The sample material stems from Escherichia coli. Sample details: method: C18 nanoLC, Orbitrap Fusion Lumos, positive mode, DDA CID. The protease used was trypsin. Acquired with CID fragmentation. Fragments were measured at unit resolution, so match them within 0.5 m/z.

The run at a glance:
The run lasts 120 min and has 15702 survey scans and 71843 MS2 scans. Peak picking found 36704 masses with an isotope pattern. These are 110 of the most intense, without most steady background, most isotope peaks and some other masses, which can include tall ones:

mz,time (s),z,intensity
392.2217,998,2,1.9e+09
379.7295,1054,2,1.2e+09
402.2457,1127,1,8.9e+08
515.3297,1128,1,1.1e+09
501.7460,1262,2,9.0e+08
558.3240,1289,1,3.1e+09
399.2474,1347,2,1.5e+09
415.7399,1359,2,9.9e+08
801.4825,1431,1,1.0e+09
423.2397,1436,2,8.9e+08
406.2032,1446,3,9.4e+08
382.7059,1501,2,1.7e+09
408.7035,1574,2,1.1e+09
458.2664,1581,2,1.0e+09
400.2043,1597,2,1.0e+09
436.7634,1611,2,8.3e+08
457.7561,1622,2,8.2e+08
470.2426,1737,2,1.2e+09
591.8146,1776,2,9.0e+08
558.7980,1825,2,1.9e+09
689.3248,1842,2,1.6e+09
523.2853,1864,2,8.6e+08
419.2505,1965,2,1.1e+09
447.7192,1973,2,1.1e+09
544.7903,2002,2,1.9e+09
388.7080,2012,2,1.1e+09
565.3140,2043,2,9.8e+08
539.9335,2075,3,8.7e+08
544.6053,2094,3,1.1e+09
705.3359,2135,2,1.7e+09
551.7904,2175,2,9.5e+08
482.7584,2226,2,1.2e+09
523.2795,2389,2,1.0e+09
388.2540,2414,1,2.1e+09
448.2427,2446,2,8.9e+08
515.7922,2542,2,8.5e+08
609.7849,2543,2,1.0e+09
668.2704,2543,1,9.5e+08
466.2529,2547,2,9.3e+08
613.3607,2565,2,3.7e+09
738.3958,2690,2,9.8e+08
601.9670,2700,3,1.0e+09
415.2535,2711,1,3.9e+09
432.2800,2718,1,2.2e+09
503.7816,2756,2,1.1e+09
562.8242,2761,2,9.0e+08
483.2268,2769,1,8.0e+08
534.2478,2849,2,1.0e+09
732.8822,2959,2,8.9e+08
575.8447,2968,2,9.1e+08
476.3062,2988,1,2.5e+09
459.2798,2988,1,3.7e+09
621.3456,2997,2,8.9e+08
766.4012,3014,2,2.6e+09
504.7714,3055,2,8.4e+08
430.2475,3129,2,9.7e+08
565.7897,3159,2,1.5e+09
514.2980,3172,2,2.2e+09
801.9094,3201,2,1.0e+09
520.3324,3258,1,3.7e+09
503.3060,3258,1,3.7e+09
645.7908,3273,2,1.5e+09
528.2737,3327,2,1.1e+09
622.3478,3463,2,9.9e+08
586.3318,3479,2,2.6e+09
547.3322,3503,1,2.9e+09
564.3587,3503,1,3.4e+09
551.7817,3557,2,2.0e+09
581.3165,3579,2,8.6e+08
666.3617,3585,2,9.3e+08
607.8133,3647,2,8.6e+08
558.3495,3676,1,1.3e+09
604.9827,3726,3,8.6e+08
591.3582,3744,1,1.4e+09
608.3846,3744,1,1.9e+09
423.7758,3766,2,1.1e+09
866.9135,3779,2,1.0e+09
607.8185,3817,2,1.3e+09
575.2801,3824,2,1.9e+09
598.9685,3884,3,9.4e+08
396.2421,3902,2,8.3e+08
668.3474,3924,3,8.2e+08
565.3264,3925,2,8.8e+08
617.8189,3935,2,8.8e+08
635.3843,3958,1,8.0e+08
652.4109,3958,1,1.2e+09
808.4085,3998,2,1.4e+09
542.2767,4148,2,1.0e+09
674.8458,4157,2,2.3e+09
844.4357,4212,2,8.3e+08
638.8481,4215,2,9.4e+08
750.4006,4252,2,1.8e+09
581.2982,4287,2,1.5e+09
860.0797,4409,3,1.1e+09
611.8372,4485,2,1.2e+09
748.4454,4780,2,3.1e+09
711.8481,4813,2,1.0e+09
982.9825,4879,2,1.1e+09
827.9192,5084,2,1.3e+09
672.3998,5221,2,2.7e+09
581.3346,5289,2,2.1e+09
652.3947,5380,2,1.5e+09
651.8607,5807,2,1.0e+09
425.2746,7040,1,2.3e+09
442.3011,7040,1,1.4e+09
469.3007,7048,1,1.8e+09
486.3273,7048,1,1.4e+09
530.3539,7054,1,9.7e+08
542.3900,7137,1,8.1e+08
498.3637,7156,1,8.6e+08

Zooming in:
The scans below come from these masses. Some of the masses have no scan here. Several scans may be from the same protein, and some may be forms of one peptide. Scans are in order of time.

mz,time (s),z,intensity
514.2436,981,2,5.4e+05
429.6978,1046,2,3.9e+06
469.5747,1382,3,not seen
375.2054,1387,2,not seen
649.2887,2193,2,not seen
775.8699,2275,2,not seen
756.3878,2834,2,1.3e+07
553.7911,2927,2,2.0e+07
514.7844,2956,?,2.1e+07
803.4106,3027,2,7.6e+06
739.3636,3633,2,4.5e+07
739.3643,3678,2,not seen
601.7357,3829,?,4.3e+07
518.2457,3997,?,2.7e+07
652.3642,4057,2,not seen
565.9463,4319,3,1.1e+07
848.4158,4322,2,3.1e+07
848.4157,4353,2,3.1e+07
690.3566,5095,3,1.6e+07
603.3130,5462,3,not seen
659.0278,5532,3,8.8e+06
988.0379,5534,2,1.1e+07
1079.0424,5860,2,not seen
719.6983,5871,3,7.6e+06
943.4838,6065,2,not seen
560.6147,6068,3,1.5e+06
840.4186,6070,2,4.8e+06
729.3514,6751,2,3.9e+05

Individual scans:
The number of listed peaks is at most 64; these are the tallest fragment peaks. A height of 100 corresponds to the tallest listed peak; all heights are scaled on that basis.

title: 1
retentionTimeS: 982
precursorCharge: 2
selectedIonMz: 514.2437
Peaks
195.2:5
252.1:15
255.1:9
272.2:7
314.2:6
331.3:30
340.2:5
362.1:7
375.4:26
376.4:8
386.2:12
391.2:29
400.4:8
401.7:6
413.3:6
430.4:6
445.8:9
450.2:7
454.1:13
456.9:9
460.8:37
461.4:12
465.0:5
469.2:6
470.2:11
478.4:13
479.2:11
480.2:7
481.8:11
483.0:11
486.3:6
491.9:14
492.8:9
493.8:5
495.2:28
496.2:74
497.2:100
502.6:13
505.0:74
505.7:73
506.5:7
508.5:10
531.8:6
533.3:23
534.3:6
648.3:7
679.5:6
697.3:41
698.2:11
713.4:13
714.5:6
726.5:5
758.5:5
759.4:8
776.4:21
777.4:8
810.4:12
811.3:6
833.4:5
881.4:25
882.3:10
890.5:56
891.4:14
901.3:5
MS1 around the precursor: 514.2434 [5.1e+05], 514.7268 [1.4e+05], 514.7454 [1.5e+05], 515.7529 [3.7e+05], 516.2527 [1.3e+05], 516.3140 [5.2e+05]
Marked peaks:
- y3, 331.3
- y5, 533.3
- y6, 648.3
- y7, 776.4
- y8, 890.5
- y8²⁺, 445.8
- b2, 252.1
- b4, 495.2
- b6, 697.3
- b7, 810.4
- b8, 881.4
- y3-NH3, 314.2
- y7-H2O, 758.5
- y7-NH3, 759.4
- b3-H2O, 362.1
- prec-H2O²⁺, 505.0
- y5 isotope, 534.3
- b6 isotope, 698.2
- y7 isotope, 777.4
- b7 isotope, 811.3
- b8 isotope, 882.3
- y8 isotope, 891.4
Proposed peptide: HNQDSDLAK (confident)
Protein: Phosphate-specific transport system accessory protein PhoU (phoU, P0A9K7)

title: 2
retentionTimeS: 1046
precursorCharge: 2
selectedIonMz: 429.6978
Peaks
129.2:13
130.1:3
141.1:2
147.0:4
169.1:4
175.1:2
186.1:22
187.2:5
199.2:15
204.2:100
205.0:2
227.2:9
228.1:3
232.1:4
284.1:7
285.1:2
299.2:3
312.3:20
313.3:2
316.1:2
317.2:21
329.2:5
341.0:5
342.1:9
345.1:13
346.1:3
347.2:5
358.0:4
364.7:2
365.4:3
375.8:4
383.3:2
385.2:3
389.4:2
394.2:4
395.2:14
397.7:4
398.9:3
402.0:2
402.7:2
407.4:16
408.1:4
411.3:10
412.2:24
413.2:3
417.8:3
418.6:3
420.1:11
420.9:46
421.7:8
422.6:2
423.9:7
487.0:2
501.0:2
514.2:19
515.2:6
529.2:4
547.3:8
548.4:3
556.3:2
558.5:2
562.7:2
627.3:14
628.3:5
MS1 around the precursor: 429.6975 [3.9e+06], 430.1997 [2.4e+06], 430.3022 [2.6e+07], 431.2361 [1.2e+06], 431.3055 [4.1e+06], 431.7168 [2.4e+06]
Marked peaks:
- y1, 175.1
- y2, 312.3
- y4, 514.2
- y5, 627.3
- b2, 232.1
- b3, 345.1
- b5, 547.3
- b5-H2O, 529.2
- a2, 204.2
- a3, 317.2
- prec-H2O²⁺, 420.9
- y4 isotope, 515.2
- b5 isotope, 548.4
- y5 isotope, 628.3
Proposed peptide: C(cam)AISDHR (leaning)
Protein: Isoaspartyl dipeptidase (iadA, P39377), if the peptide is right

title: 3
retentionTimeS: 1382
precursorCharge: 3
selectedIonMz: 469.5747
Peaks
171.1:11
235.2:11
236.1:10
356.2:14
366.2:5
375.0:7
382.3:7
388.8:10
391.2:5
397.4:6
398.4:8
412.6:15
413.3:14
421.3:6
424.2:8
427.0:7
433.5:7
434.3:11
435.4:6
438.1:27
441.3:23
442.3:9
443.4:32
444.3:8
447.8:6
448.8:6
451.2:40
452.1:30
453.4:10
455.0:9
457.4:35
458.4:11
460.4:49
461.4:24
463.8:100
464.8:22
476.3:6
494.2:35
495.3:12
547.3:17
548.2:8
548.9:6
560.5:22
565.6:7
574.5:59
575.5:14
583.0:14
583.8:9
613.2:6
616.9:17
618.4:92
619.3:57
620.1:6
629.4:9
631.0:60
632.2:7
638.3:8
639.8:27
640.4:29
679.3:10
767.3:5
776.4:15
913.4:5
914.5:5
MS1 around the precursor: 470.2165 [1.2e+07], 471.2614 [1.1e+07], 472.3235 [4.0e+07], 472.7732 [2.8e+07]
Marked peaks:
- y3, 397.4
- y4, 494.2
- b5, 629.4
- b6, 776.4
- b6²⁺, 388.8
- b7, 913.4
- b7²⁺, 457.4
- b9²⁺, 574.5
- b10²⁺, 631.0
- y4-H2O, 476.3
- prec-H2O³⁺, 463.8
- y4 isotope, 495.3
Proposed peptide: TRPC(cam)NFHPHLK (confident)
Protein: Molybdenum cofactor biosynthesis protein B (moaB, P0AF00)

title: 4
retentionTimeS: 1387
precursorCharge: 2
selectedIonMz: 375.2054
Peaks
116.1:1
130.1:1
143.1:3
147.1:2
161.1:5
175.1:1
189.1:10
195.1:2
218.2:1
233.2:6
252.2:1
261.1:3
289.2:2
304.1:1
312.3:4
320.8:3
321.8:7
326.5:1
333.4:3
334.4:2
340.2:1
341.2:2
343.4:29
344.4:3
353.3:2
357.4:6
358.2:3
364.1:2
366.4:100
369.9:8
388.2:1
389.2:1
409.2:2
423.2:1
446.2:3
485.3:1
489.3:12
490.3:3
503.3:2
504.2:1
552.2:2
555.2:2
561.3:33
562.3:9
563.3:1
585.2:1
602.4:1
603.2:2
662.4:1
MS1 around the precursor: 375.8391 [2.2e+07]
Marked peaks:
- y1, 147.1
- y4, 446.2
- y5, 561.3
- b2, 189.1
- a2, 161.1
- prec-H2O²⁺, 366.4
- y5 isotope, 562.3
Proposed peptide: STDISVK (confident)
Protein: Osmotically-inducible protein Y (osmY, P0AFH8)

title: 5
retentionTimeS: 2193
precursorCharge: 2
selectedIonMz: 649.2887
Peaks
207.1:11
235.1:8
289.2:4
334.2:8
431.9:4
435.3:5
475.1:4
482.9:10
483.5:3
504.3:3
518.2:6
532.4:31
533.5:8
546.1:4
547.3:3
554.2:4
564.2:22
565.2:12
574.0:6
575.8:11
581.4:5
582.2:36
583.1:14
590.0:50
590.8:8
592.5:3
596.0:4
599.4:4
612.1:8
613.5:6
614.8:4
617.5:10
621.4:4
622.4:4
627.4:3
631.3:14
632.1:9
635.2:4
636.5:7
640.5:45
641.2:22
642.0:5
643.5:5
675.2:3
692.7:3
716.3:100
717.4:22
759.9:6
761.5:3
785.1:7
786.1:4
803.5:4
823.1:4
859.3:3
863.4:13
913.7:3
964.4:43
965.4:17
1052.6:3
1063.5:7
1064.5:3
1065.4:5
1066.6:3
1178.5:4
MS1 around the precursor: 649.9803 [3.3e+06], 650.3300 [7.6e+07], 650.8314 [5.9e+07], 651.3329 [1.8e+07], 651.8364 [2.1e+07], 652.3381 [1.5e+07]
Marked peaks:
- y4, 504.3
- y6, 716.3
- y7, 863.4
- y8, 964.4
- y8²⁺, 482.9
- y9, 1063.5
- y9²⁺, 532.4
- b2, 235.1
- b3, 334.2
- b4, 435.3
- b5, 582.2
- b9, 1052.6
- b5-H2O, 564.2
- a2, 207.1
- a5, 554.2
- prec-H2O²⁺, 640.5
- b5 isotope, 583.1
- y6 isotope, 717.4
- y8 isotope, 965.4
- y9 isotope, 1064.5
Proposed peptide: SFVTM(ox)PDEEAR (confident)
Protein: Aspartate 1-decarboxylase (panD, P0A792)

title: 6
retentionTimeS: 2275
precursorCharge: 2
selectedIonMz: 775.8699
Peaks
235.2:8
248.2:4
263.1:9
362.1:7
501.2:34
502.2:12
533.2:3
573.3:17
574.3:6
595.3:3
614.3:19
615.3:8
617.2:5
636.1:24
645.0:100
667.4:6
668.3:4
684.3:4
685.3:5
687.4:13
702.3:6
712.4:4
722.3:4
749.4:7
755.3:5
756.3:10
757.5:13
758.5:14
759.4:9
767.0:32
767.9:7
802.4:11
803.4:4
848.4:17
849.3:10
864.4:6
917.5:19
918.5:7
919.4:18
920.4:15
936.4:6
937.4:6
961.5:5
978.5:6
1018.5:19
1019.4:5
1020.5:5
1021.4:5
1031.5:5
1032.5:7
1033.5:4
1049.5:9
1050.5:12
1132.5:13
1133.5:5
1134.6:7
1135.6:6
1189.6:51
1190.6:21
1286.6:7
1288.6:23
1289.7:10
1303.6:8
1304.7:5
Marked peaks:
- y2, 248.2
- y5, 573.3
- y6, 687.4
- y7, 802.4
- y8, 917.5
- y9, 1018.5
- y10, 1132.5
- y11, 1189.6
- y11²⁺, 595.3
- y12, 1288.6
- y12²⁺, 645.0
- b2, 263.1
- b3, 362.1
- b5, 533.2
- b7, 749.4
- b8, 864.4
- b9, 978.5
- b12, 1303.6
- b6-NH3, 617.2
- b9-NH3, 961.5
- b12-NH3, 1286.6
- a2, 235.2
- prec-H2O²⁺, 767.0
- y5 isotope, 574.3
- y7 isotope, 803.4
- y8 isotope, 918.5
- y9 isotope, 1019.4
- y10 isotope, 1133.5
- y12 isotope, 1289.7
- b12 isotope, 1304.7
Proposed peptide: YVVGNTDDNPDITK (confident)
Protein: Phospholipase A1 (pldA, P0A922)

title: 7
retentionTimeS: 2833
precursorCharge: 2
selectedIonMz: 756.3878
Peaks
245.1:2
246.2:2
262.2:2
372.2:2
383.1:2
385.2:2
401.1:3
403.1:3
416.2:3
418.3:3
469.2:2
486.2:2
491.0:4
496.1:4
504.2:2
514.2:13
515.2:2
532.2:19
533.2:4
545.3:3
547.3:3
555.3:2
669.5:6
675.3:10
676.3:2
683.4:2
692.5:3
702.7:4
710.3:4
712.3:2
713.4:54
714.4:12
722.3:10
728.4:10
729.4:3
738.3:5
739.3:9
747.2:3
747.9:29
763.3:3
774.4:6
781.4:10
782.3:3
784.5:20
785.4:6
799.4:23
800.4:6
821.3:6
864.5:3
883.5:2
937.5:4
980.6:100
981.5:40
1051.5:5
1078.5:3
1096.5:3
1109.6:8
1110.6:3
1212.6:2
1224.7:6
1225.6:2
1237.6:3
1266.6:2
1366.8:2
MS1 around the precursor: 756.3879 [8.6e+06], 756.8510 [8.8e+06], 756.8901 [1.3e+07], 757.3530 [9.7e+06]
Marked peaks:
- y2, 246.2
- y4, 416.2
- y5, 545.3
- y7, 713.4
- y8, 784.5
- y9, 883.5
- y10, 980.6
- y10²⁺, 491.0
- y11, 1109.6
- y12, 1224.7
- y13²⁺, 669.5
- b4, 403.1
- b5, 532.2
- b7, 728.4
- b8, 799.4
- b11, 1096.5
- b13, 1266.6
- b4-H2O, 385.2
- b5-H2O, 514.2
- b7-H2O, 710.3
- b8-H2O, 781.4
- b11-H2O, 1078.5
- a5, 504.2
- b5 isotope, 533.2
- y7 isotope, 714.4
- b7 isotope, 729.4
- b8-H2O isotope, 782.3
- y8 isotope, 785.4
- b8 isotope, 800.4
- y10 isotope, 981.5
- y11 isotope, 1110.6
- y12 isotope, 1225.6
Proposed peptide: SSIDEPVAPAEGIAR (confident)
Protein: Isoaspartyl dipeptidase (iadA, P39377)

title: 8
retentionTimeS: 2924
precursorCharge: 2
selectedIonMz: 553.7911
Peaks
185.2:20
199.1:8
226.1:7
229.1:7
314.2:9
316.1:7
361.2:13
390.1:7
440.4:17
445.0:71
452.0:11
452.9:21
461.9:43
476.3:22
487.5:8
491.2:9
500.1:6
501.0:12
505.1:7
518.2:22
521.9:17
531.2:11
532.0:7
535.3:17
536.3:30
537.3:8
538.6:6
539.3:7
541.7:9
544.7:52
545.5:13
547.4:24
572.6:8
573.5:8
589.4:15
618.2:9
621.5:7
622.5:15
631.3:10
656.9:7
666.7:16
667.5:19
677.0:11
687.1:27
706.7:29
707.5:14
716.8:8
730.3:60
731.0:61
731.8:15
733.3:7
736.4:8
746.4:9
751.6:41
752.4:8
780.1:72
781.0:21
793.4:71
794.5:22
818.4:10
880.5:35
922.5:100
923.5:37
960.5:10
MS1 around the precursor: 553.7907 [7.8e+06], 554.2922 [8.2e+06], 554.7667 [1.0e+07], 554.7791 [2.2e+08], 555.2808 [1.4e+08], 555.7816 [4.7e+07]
Marked peaks:
- y3, 361.2
- y4, 476.3
- y5, 589.4
- y6, 736.4
- y7, 793.4
- y8, 922.5
- y8²⁺, 461.9
- b2, 185.2
- b3, 314.2
- b5, 518.2
- b6, 631.3
- b7, 746.4
- b9, 960.5
- b5-H2O, 500.1
- prec-H2O²⁺, 544.7
- y7 isotope, 794.5
- y8 isotope, 923.5
Proposed peptide: ALEGM(ox)LDTLK (confident)
Protein: Malate dehydrogenase (mdh, P61891)

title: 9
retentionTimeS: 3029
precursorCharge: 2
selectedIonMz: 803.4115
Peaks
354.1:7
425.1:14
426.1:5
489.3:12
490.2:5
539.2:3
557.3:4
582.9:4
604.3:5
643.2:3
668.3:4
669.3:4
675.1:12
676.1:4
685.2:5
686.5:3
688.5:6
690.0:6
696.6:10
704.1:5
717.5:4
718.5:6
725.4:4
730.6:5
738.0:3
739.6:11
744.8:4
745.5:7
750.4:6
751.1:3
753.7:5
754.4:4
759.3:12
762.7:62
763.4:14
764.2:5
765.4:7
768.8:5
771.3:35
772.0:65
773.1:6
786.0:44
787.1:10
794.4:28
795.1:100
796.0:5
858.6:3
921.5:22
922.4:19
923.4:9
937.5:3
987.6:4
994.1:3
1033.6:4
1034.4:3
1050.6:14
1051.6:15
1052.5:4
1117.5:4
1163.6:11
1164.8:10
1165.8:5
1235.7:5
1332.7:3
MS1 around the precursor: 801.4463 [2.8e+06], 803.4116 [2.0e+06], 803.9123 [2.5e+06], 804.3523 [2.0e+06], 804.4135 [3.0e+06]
Marked peaks:
- y4, 489.3
- y5, 604.3
- y6, 717.5
- y8, 921.5
- y9, 1050.6
- y10, 1163.6
- y12²⁺, 675.1
- b6, 685.2
- b10, 1117.5
- y9-NH3, 1033.6
- b3-H2O, 354.1
- b4-H2O, 425.1
- b5-NH3, 539.2
- b6-NH3, 668.3
- b7-NH3, 725.4
- prec-H2O²⁺, 794.4
- y4 isotope, 490.2
- y9-NH3 isotope, 1034.4
- y10 isotope, 1164.8
Proposed peptide: EQNALEGM(ox)LDTLKK (confident)
Protein: Malate dehydrogenase (mdh, P61891)

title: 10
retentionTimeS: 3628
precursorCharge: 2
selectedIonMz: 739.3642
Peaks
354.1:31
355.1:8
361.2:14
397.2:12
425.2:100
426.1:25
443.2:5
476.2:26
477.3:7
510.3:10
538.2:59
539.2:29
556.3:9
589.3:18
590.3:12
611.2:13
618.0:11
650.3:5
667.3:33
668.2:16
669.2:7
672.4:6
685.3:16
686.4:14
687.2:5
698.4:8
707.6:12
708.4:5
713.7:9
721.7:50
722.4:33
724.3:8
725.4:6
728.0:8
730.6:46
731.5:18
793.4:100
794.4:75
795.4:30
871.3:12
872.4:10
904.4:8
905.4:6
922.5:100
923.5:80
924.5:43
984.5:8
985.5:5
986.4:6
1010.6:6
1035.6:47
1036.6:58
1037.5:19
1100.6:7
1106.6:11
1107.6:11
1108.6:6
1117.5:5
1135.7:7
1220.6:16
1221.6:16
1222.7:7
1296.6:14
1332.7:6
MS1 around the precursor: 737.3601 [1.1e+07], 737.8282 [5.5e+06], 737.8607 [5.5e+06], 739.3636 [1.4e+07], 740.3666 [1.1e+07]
Compared with scan 9, this peptide measures about 128.09 Da lighter. The peaks in common include scan 9's b6 and b10. Shifted by that mass: that scan's y4 to 361.2 (y3 here), y5 to 476.2 (y4 here), y6 to 589.3 (y5 here), y8 to 793.4 (y7 here), y9 to 922.5 (y8 here).
Marked peaks:
- y3, 361.2
- y4, 476.2
- y5, 589.3
- y7, 793.4
- y7²⁺, 397.2
- y8, 922.5
- y9, 1035.6
- y10, 1106.6
- y11, 1220.6
- b4, 443.2
- b5, 556.3
- b6, 685.3
- b10, 1117.5
- y8-H2O, 904.4
- b3-H2O, 354.1
- b4-H2O, 425.2
- b5-H2O, 538.2
- b6-H2O, 667.3
- b7-H2O, 724.3
- b8-H2O, 871.3
- b9-H2O, 984.5
- b10-NH3, 1100.6
- prec-H2O²⁺, 730.6
- y4 isotope, 477.3
Proposed peptide: EQNALEGM(ox)LDTLK (confident)
Protein: Malate dehydrogenase (mdh, P61891)

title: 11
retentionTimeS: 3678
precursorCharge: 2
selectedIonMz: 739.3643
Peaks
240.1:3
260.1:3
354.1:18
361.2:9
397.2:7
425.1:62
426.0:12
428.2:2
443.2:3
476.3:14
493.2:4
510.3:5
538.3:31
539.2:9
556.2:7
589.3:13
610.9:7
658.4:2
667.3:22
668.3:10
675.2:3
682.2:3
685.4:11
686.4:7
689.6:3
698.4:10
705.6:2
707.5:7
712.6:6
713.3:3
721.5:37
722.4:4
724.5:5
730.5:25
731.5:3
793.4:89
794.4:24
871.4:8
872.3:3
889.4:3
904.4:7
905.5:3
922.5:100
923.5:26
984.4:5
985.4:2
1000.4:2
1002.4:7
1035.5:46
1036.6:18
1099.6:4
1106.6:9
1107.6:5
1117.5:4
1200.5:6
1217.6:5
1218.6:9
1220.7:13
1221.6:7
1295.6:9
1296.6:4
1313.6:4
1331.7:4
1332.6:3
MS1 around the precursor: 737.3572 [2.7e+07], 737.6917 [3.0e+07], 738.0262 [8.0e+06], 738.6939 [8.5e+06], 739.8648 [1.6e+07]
Same precursor as scan 10. Recurring here: scan 10's y4, y5, y7, y7²⁺, y8, y9, y10 and y11.
Marked peaks:
- y2, 260.1
- y3, 361.2
- y4, 476.3
- y5, 589.3
- y7, 793.4
- y7²⁺, 397.2
- y8, 922.5
- y9, 1035.5
- y10, 1106.6
- y11, 1220.7
- y11²⁺, 610.9
- b4, 443.2
- b5, 556.2
- b6, 685.4
- b8, 889.4
- b9, 1002.4
- b10, 1117.5
- b11, 1218.6
- y8-H2O, 904.4
- b2-H2O, 240.1
- b3-H2O, 354.1
- b4-H2O, 425.1
- b5-H2O, 538.3
- b6-H2O, 667.3
- b7-H2O, 724.5
- b8-H2O, 871.4
- b9-H2O, 984.4
- b10-H2O, 1099.6
- b11-H2O, 1200.5
- b12-H2O, 1313.6
- prec-H2O²⁺, 730.5
- b4-H2O isotope, 426.0
- y7 isotope, 794.4
- y8 isotope, 923.5
- y9 isotope, 1036.6
- y10 isotope, 1107.6
- y11 isotope, 1221.6
Proposed peptide: EQNALEGM(ox)LDTLK (confident)
Protein: Malate dehydrogenase (mdh, P61891)

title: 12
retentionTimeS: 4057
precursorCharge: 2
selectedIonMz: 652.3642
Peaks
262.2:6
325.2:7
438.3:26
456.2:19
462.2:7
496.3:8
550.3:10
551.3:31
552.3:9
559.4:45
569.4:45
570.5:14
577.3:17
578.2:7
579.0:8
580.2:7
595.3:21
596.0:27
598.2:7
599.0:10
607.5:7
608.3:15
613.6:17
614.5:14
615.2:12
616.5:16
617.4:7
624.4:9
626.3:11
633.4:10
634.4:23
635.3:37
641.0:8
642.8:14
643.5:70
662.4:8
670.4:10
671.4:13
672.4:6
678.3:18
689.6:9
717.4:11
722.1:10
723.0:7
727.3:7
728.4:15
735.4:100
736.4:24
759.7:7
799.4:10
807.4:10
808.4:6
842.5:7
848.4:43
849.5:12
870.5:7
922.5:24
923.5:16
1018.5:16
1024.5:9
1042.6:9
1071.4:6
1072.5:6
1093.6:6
Marked peaks:
- y2, 262.2
- y4, 462.2
- y5, 577.3
- y6, 678.3
- y7, 735.4
- y8, 848.4
- y10, 1018.5
- y11²⁺, 559.4
- b5, 456.2
- b6, 569.4
- b7, 626.3
- b8, 727.3
- b9, 842.5
- b11, 1042.6
- b4-H2O, 325.2
- b5-H2O, 438.3
- b6-H2O, 551.3
- b7-H2O, 608.3
- b11-H2O, 1024.5
- prec-H2O²⁺, 643.5
- b6-H2O isotope, 552.3
- b6 isotope, 570.5
- y5 isotope, 578.2
- y7 isotope, 736.4
- y8 isotope, 849.5
Proposed peptide: SVVGLLGTDSISR (confident)
Protein: Isoaspartyl dipeptidase (iadA, P39377)

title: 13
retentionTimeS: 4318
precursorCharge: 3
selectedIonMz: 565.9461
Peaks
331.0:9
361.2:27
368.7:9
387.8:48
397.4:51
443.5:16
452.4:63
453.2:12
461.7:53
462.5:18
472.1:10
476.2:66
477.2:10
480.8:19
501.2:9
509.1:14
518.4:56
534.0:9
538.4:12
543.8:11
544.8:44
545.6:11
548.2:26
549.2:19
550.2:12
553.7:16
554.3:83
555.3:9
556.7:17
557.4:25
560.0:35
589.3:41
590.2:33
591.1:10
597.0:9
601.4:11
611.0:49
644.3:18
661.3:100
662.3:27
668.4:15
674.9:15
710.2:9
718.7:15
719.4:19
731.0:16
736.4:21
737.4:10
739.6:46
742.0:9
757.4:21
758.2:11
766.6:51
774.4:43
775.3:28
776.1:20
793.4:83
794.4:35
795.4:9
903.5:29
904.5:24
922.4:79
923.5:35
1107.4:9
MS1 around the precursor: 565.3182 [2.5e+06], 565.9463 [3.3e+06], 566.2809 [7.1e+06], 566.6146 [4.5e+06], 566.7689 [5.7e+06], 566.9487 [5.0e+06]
Relative to scan 11, the neutral mass is about 218.10 Da heavier. Shared peaks include scan 11's y3, y5, y7, y7²⁺ and y8. Shifted by that mass: that scan's b4 to 661.3 (b6 here), b5 to 774.4 (b7 here), b6 to 903.5 (b8 here), b8 to 1107.4 (b10 here).
Marked peaks:
- y3, 361.2
- y5, 589.3
- y6, 736.4
- y6²⁺, 368.7
- y7, 793.4
- y7²⁺, 397.4
- y8, 922.4
- y8²⁺, 461.7
- y9²⁺, 518.4
- y10²⁺, 553.7
- y12²⁺, 674.9
- y13²⁺, 739.6
- b6, 661.3
- b7, 774.4
- b7²⁺, 387.8
- b8, 903.5
- b8²⁺, 452.4
- b9²⁺, 480.8
- b10, 1107.4
- b12²⁺, 668.4
- b6-NH3, 644.3
- b14-H2O²⁺, 766.6
- b4 or y4, 476.2
- y11²⁺ or b11²⁺, 611.0
- prec-H2O³⁺, 560.0
- b6 isotope, 662.3
- y6 isotope, 737.4
- y7 isotope, 794.4
- y8 isotope, 923.5
Proposed peptide: AFEQNALEGM(ox)LDTLK (confident)
Protein: Malate dehydrogenase (mdh, P61891)

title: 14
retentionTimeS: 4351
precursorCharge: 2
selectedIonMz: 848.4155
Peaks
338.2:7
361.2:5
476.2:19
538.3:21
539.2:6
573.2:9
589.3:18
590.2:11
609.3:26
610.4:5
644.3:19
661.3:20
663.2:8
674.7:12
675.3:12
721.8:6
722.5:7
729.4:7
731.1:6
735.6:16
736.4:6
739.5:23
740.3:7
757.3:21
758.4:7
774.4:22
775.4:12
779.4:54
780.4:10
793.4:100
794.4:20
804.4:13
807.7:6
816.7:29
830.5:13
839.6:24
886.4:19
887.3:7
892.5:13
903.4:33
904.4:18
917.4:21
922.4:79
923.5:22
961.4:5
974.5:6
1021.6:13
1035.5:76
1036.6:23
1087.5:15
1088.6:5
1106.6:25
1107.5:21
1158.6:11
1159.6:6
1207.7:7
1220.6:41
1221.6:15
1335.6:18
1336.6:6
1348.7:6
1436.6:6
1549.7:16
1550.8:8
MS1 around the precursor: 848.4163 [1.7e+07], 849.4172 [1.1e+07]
Same neutral mass as scan 13, at another charge. The peaks in common include that scan's b8, b10, y3, y5, y6, y7, y8 and y13²⁺.
Marked peaks:
- y3, 361.2
- y5, 589.3
- y6, 736.4
- y7, 793.4
- y8, 922.4
- y9, 1035.5
- y10, 1106.6
- y11, 1220.6
- y12, 1348.7
- y13²⁺, 739.5
- b6, 661.3
- b7, 774.4
- b8, 903.4
- b10, 1107.5
- b12, 1335.6
- b13, 1436.6
- b14, 1549.7
- b5-NH3, 573.2
- b6-NH3, 644.3
- b7-NH3, 757.3
- b8-NH3, 886.4
- b4 or y4, 476.2
- prec-H2O²⁺, 839.6
- b7-NH3 isotope, 758.4
- y7 isotope, 794.4
- b8-NH3 isotope, 887.3
- y8 isotope, 923.5
- y9 isotope, 1036.6
- y11 isotope, 1221.6
- b12 isotope, 1336.6
- b14 isotope, 1550.8
Proposed peptide: AFEQNALEGM(ox)LDTLK (confident)
Protein: Malate dehydrogenase (mdh, P61891)

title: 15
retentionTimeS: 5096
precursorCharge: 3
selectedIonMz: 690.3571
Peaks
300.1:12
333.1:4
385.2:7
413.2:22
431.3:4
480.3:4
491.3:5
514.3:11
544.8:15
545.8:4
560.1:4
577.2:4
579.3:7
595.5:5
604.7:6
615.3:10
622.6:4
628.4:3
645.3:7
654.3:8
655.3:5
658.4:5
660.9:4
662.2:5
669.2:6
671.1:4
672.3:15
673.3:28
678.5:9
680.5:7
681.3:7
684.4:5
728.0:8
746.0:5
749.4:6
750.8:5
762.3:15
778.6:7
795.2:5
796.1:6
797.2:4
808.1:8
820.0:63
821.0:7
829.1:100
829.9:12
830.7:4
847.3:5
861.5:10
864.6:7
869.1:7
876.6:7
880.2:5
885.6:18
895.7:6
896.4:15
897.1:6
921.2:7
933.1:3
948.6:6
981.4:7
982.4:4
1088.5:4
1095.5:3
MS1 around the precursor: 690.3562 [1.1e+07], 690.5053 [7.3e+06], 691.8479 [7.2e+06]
Marked peaks:
- y4, 514.3
- y5, 615.3
- y6, 762.3
- y7, 861.5
- y15²⁺, 829.1
- y16²⁺, 885.6
- b3, 300.1
- b4, 413.2
- b11, 1095.5
- b12²⁺, 604.7
- b13²⁺, 654.3
- b14²⁺, 728.0
- y15-H2O²⁺, 820.0
Proposed peptide: GEILPGNDADLLVM(ox)TPELR (confident)
Protein: Isoaspartyl dipeptidase (iadA, P39377)

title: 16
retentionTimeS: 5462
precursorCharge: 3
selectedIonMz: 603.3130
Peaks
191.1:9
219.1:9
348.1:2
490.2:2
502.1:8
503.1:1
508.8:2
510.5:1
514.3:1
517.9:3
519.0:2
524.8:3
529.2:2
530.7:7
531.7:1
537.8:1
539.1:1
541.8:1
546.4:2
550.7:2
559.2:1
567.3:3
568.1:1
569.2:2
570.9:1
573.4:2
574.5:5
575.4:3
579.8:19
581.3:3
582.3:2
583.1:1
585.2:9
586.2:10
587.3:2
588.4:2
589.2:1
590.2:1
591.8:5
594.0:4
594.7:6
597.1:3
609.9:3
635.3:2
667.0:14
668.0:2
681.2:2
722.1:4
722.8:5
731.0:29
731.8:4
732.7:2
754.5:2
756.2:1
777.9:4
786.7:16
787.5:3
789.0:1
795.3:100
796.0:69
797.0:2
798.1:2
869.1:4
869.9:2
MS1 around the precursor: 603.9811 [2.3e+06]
Relative to scan 13, the neutral mass is about 112.10 Da heavier. Moved by the same mass, divided by the ion's charge: that scan's y8²⁺ to 517.9 (y9²⁺ here), y9²⁺ to 574.5 (y10²⁺ here), y10²⁺ to 609.9 (y11²⁺ here), y12²⁺ to 731.0 (y13²⁺ here), y13²⁺ to 795.3 (y14²⁺ here).
Marked peaks:
- y9²⁺, 517.9
- y10²⁺, 574.5
- y11²⁺, 609.9
- y12²⁺, 667.0
- y13²⁺, 731.0
- y14²⁺, 795.3
- y15²⁺, 869.1
- y15³⁺, 579.8
- b2, 219.1
- b10²⁺, 546.4
- y5-H2O, 586.2
- y14-H2O²⁺, 786.7
- b11-H2O²⁺, 594.0
- a2, 191.1
- y5-H2O isotope, 587.3
Proposed peptide: AFEQNALEGMLDTLKK (fairly confident)
Protein: Malate dehydrogenase (mdh, P61891)

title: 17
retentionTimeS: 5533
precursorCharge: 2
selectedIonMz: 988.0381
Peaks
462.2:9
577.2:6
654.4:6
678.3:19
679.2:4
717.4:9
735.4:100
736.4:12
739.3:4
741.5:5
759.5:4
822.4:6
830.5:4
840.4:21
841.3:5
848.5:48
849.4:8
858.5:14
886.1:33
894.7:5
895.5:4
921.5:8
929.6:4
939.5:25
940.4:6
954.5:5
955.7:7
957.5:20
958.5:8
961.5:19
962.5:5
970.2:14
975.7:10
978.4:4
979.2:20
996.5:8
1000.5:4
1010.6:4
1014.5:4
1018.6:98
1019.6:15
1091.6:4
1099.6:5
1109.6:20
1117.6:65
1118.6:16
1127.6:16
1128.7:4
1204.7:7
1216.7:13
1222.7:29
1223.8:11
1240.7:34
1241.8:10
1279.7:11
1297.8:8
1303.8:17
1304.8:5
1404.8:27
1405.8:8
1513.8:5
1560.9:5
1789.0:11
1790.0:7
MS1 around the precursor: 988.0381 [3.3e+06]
Relative to scan 12, this peptide measures about 671.35 Da heavier. Shared peaks include that scan's y4, y5, y6, y7, y8 and y10. Moved by the same mass: that scan's b5 to 1127.6 (b12 here), b6 to 1240.7 (b13 here), b7 to 1297.8 (b14 here), b9 to 1513.8 (b16 here).
Marked peaks:
- y4, 462.2
- y5, 577.2
- y6, 678.3
- y7, 735.4
- y8, 848.5
- y9, 961.5
- y10, 1018.6
- y11, 1117.6
- y12, 1216.7
- y13, 1303.8
- y14, 1404.8
- y16, 1560.9
- b8, 759.5
- b9, 858.5
- b10, 957.5
- b11, 1014.5
- b12, 1127.6
- b13, 1240.7
- b14, 1297.8
- b16, 1513.8
- y7-H2O, 717.4
- y10-H2O, 1000.5
- y11-H2O, 1099.6
- b7-H2O, 654.4
- b8-H2O, 741.5
- b9-H2O, 840.4
- b10-H2O, 939.5
- b11-H2O, 996.5
- b12-H2O, 1109.6
- b13-H2O, 1222.7
- b14-H2O, 1279.7
- a10, 929.6
- prec-H2O²⁺, 979.2
- y6 isotope, 679.2
- y7 isotope, 736.4
- b9-H2O isotope, 841.3
- y8 isotope, 849.4
- b10-H2O isotope, 940.4
- b10 isotope, 958.5
- y9 isotope, 962.5
- y10 isotope, 1019.6
- y11 isotope, 1118.6
- b12 isotope, 1128.7
- b13-H2O isotope, 1223.8
- b13 isotope, 1241.8
- y13 isotope, 1304.8
- y14 isotope, 1405.8
Proposed peptide: LTEAGVTSVVGLLGTDSISR (confident)
Protein: Isoaspartyl dipeptidase (iadA, P39377)

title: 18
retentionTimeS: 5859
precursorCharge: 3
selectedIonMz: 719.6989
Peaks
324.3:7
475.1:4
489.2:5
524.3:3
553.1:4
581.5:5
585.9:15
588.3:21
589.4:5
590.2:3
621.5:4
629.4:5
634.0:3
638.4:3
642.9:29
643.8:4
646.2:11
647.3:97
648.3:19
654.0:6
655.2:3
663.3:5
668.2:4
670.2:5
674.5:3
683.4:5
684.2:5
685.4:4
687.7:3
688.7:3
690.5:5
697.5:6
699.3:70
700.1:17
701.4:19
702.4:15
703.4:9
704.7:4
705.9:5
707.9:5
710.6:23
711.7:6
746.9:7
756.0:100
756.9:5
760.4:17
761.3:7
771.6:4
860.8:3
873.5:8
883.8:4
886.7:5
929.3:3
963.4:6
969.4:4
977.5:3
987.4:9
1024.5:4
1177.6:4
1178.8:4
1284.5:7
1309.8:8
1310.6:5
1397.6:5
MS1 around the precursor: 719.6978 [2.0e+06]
Marked peaks:
- y5, 647.3
- y6, 760.4
- y7, 873.5
- y10²⁺, 585.9
- y11²⁺, 621.5
- y14²⁺, 771.6
- b11, 987.4
- b14, 1284.5
- b14²⁺, 642.9
- b15, 1397.6
- b15²⁺, 699.3
- b16²⁺, 756.0
- y5-H2O, 629.4
- b11-H2O, 969.4
- a7, 588.3
- y5 isotope, 648.3
- y6 isotope, 761.3
Proposed peptide: GGTGLTEGDQAPEALLPLFDR (fairly confident)
Protein: Molybdenum cofactor biosynthesis protein B (moaB, P0AF00)

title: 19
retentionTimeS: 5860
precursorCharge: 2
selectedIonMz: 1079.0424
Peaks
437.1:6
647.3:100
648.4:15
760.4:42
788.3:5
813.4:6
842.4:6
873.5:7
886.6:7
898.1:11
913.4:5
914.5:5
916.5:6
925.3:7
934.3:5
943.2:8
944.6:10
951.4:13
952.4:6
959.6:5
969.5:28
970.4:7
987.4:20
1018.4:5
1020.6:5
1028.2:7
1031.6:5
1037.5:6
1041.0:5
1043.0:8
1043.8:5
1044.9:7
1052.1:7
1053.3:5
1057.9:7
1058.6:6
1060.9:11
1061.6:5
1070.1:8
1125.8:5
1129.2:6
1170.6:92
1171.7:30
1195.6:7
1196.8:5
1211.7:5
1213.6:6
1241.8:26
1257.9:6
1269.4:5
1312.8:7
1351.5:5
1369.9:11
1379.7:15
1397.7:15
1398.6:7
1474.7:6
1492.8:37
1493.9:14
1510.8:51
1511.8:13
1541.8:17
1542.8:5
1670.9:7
The same neutral mass as scan 18, in a different charge state and at about the same time. The peaks in common include scan 18's b11, b15, y5, y6 and y7.
Marked peaks:
- y3, 437.1
- y5, 647.3
- y6, 760.4
- y7, 873.5
- y8, 944.6
- y10, 1170.6
- y11, 1241.8
- y12, 1369.9
- y14, 1541.8
- y15, 1670.9
- y16²⁺, 886.6
- y17²⁺, 943.2
- b9, 788.3
- b10, 916.5
- b11, 987.4
- b13, 1213.6
- b15, 1397.7
- b16, 1510.8
- b11-H2O, 969.5
- b13-H2O, 1195.6
- b15-H2O, 1379.7
- b16-H2O, 1492.8
- prec-H2O²⁺, 1070.1
- y5 isotope, 648.4
- y10 isotope, 1171.7
- b13-H2O isotope, 1196.8
- b15 isotope, 1398.6
- b16-H2O isotope, 1493.9
- b16 isotope, 1511.8
- y14 isotope, 1542.8
Proposed peptide: GGTGLTEGDQAPEALLPLFDR (confident)
Protein: Molybdenum cofactor biosynthesis protein B (moaB, P0AF00)

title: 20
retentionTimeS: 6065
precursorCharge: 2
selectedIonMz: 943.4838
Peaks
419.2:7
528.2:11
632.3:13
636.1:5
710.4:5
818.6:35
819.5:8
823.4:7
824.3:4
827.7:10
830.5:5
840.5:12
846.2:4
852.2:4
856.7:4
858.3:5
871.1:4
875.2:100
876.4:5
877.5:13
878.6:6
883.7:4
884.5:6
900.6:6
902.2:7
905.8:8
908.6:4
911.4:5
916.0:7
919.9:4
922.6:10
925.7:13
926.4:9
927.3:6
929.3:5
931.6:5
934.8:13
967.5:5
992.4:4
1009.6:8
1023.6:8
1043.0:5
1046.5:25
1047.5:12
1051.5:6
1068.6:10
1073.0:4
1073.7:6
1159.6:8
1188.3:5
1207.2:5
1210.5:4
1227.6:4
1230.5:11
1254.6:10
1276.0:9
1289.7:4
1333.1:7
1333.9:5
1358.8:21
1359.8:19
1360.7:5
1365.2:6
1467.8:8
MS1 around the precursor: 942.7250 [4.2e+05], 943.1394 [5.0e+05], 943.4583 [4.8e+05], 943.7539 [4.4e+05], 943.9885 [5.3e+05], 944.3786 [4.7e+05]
Marked peaks:
- y4, 419.2
- y6, 632.3
- y7, 818.6
- y8, 931.6
- y9, 1046.5
- y10, 1159.6
- y11, 1230.5
- b8, 840.5
- b10, 1068.6
- b11, 1254.6
- b13, 1467.8
- b7-NH3, 710.4
- b8-NH3, 823.4
- b10-NH3, 1051.5
- y7 isotope, 819.5
- b8-NH3 isotope, 824.3
- y9 isotope, 1047.5
Proposed peptide: GILENEAIDIWNVTNGK (confident)
Protein: Aspartate 1-decarboxylase (panD, P0A792)

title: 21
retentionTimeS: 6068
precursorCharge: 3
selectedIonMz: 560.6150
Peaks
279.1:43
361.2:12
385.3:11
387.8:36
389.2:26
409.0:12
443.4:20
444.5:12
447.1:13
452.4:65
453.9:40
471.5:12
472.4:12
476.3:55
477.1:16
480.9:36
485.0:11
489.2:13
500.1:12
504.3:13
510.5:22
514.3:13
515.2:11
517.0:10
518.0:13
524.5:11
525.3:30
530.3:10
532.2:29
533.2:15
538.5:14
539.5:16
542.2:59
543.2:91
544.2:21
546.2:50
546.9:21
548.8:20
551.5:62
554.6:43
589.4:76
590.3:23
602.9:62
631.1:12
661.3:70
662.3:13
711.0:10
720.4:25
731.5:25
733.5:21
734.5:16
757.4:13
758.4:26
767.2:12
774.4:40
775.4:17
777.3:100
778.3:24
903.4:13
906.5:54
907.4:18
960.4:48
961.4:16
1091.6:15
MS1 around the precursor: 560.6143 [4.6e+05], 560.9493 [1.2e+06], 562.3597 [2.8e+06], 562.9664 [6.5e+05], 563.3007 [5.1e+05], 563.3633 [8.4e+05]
Relative to scan 14, this peptide measures about 15.99 Da lighter. Shared peaks include that scan's b6, b7, b8, y3 and y5. Shifted by that mass, divided by the ion's charge: that scan's y6 to 720.4, y7 to 777.3, y8 to 906.5, y13²⁺ to 731.5.
Marked peaks:
- y3, 361.2
- y4, 476.3
- y5, 589.4
- y6, 720.4
- y7, 777.3
- y7²⁺, 389.2
- y8, 906.5
- y8²⁺, 453.9
- y9²⁺, 510.5
- y13²⁺, 731.5
- b6, 661.3
- b7, 774.4
- b7²⁺, 387.8
- b8, 903.4
- b8²⁺, 452.4
- b9, 960.4
- b9²⁺, 480.9
- b13²⁺, 711.0
- b8-H2O²⁺, 443.4
- b14-H2O²⁺, 758.4
- b10²⁺ or y10²⁺, 546.2
- b11²⁺ or y11²⁺, 602.9
- prec-H2O³⁺, 554.6
- y4 isotope, 477.1
- b6 isotope, 662.3
- b7 isotope, 775.4
- y7 isotope, 778.3
- y8 isotope, 907.4
- b9 isotope, 961.4
Proposed peptide: AFEQNALEGMLDTLK (confident)
Protein: Malate dehydrogenase (mdh, P61891)

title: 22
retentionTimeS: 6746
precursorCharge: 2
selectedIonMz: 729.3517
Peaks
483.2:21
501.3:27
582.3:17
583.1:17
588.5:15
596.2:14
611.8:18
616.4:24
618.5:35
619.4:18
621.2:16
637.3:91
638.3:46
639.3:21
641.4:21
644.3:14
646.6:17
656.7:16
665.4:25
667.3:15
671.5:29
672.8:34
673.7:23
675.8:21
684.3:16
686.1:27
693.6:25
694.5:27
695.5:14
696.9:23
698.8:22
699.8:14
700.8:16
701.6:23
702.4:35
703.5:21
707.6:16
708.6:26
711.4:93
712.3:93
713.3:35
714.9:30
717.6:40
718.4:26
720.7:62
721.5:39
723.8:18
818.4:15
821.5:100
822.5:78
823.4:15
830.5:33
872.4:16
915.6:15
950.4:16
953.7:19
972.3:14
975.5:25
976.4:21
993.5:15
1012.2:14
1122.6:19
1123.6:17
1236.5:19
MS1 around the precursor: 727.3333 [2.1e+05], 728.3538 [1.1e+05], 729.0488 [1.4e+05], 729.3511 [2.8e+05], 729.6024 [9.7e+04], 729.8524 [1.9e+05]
Marked peaks:
- y4, 483.2
- y5, 596.2
- y7, 821.5
- y8, 950.4
- b5, 637.3
- b8, 975.5
- b9, 1122.6
- prec-H2O²⁺, 720.7
- b5 isotope, 638.3
Proposed peptide: ETNYEPQLFLGF (doubtful)
Protein: Phospholipase A1 (pldA, P0A922), if the peptide is right

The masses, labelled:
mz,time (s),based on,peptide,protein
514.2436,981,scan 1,HNQDSDLAK,phoU
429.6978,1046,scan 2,C(cam)AISDHR (uncertain),"iadA, if the peptide is right"
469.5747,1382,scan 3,TRPC(cam)NFHPHLK,moaB
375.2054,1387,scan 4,STDISVK,osmY
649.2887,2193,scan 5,SFVTM(ox)PDEEAR,panD
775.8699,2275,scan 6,YVVGNTDDNPDITK,pldA
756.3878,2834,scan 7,SSIDEPVAPAEGIAR,iadA
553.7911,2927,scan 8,ALEGM(ox)LDTLK,mdh
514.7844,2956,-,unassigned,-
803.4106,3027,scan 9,EQNALEGM(ox)LDTLKK,mdh
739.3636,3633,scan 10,EQNALEGM(ox)LDTLK,mdh
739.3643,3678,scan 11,EQNALEGM(ox)LDTLK,mdh
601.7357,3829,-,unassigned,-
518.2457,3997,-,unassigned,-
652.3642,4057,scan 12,SVVGLLGTDSISR,iadA
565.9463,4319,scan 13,AFEQNALEGM(ox)LDTLK,mdh
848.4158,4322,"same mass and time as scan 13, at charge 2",AFEQNALEGM(ox)LDTLK,mdh
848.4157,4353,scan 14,AFEQNALEGM(ox)LDTLK,mdh
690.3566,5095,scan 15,GEILPGNDADLLVM(ox)TPELR,iadA
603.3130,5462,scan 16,AFEQNALEGMLDTLKK,mdh
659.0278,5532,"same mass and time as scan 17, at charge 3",LTEAGVTSVVGLLGTDSISR,iadA
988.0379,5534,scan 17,LTEAGVTSVVGLLGTDSISR,iadA
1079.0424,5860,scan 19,GGTGLTEGDQAPEALLPLFDR,moaB
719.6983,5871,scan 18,GGTGLTEGDQAPEALLPLFDR,moaB
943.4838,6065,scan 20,GILENEAIDIWNVTNGK,panD
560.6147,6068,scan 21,AFEQNALEGMLDTLK,mdh
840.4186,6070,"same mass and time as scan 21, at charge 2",AFEQNALEGMLDTLK,mdh
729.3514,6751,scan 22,ETNYEPQLFLGF (only a guess),"pldA, if the peptide is right"

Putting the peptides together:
- Scans 3, 18 and 19: 2 peptides of Molybdenum cofactor biosynthesis protein B (moaB, P0AF00). These scans cover residues 77-97 and 159-169 of its 170 residues.
- Scans 5 and 20: 2 peptides of Aspartate 1-decarboxylase (panD, P0A792). These scans cover residues 37-53 and 89-99 of its 126 residues.
- Scans 7, 12, 15 and 17: 4 peptides of Isoaspartyl dipeptidase (iadA, P39377). These scans cover residues 92-111, 255-269 and 346-364 of its 390 residues. Scan 2 may belong here too.
- Scans 8, 9, 10, 11, 13, 14, 16 and 21: 5 peptides of Malate dehydrogenase (mdh, P61891). These scans cover residues 286-301 of its 312 residues.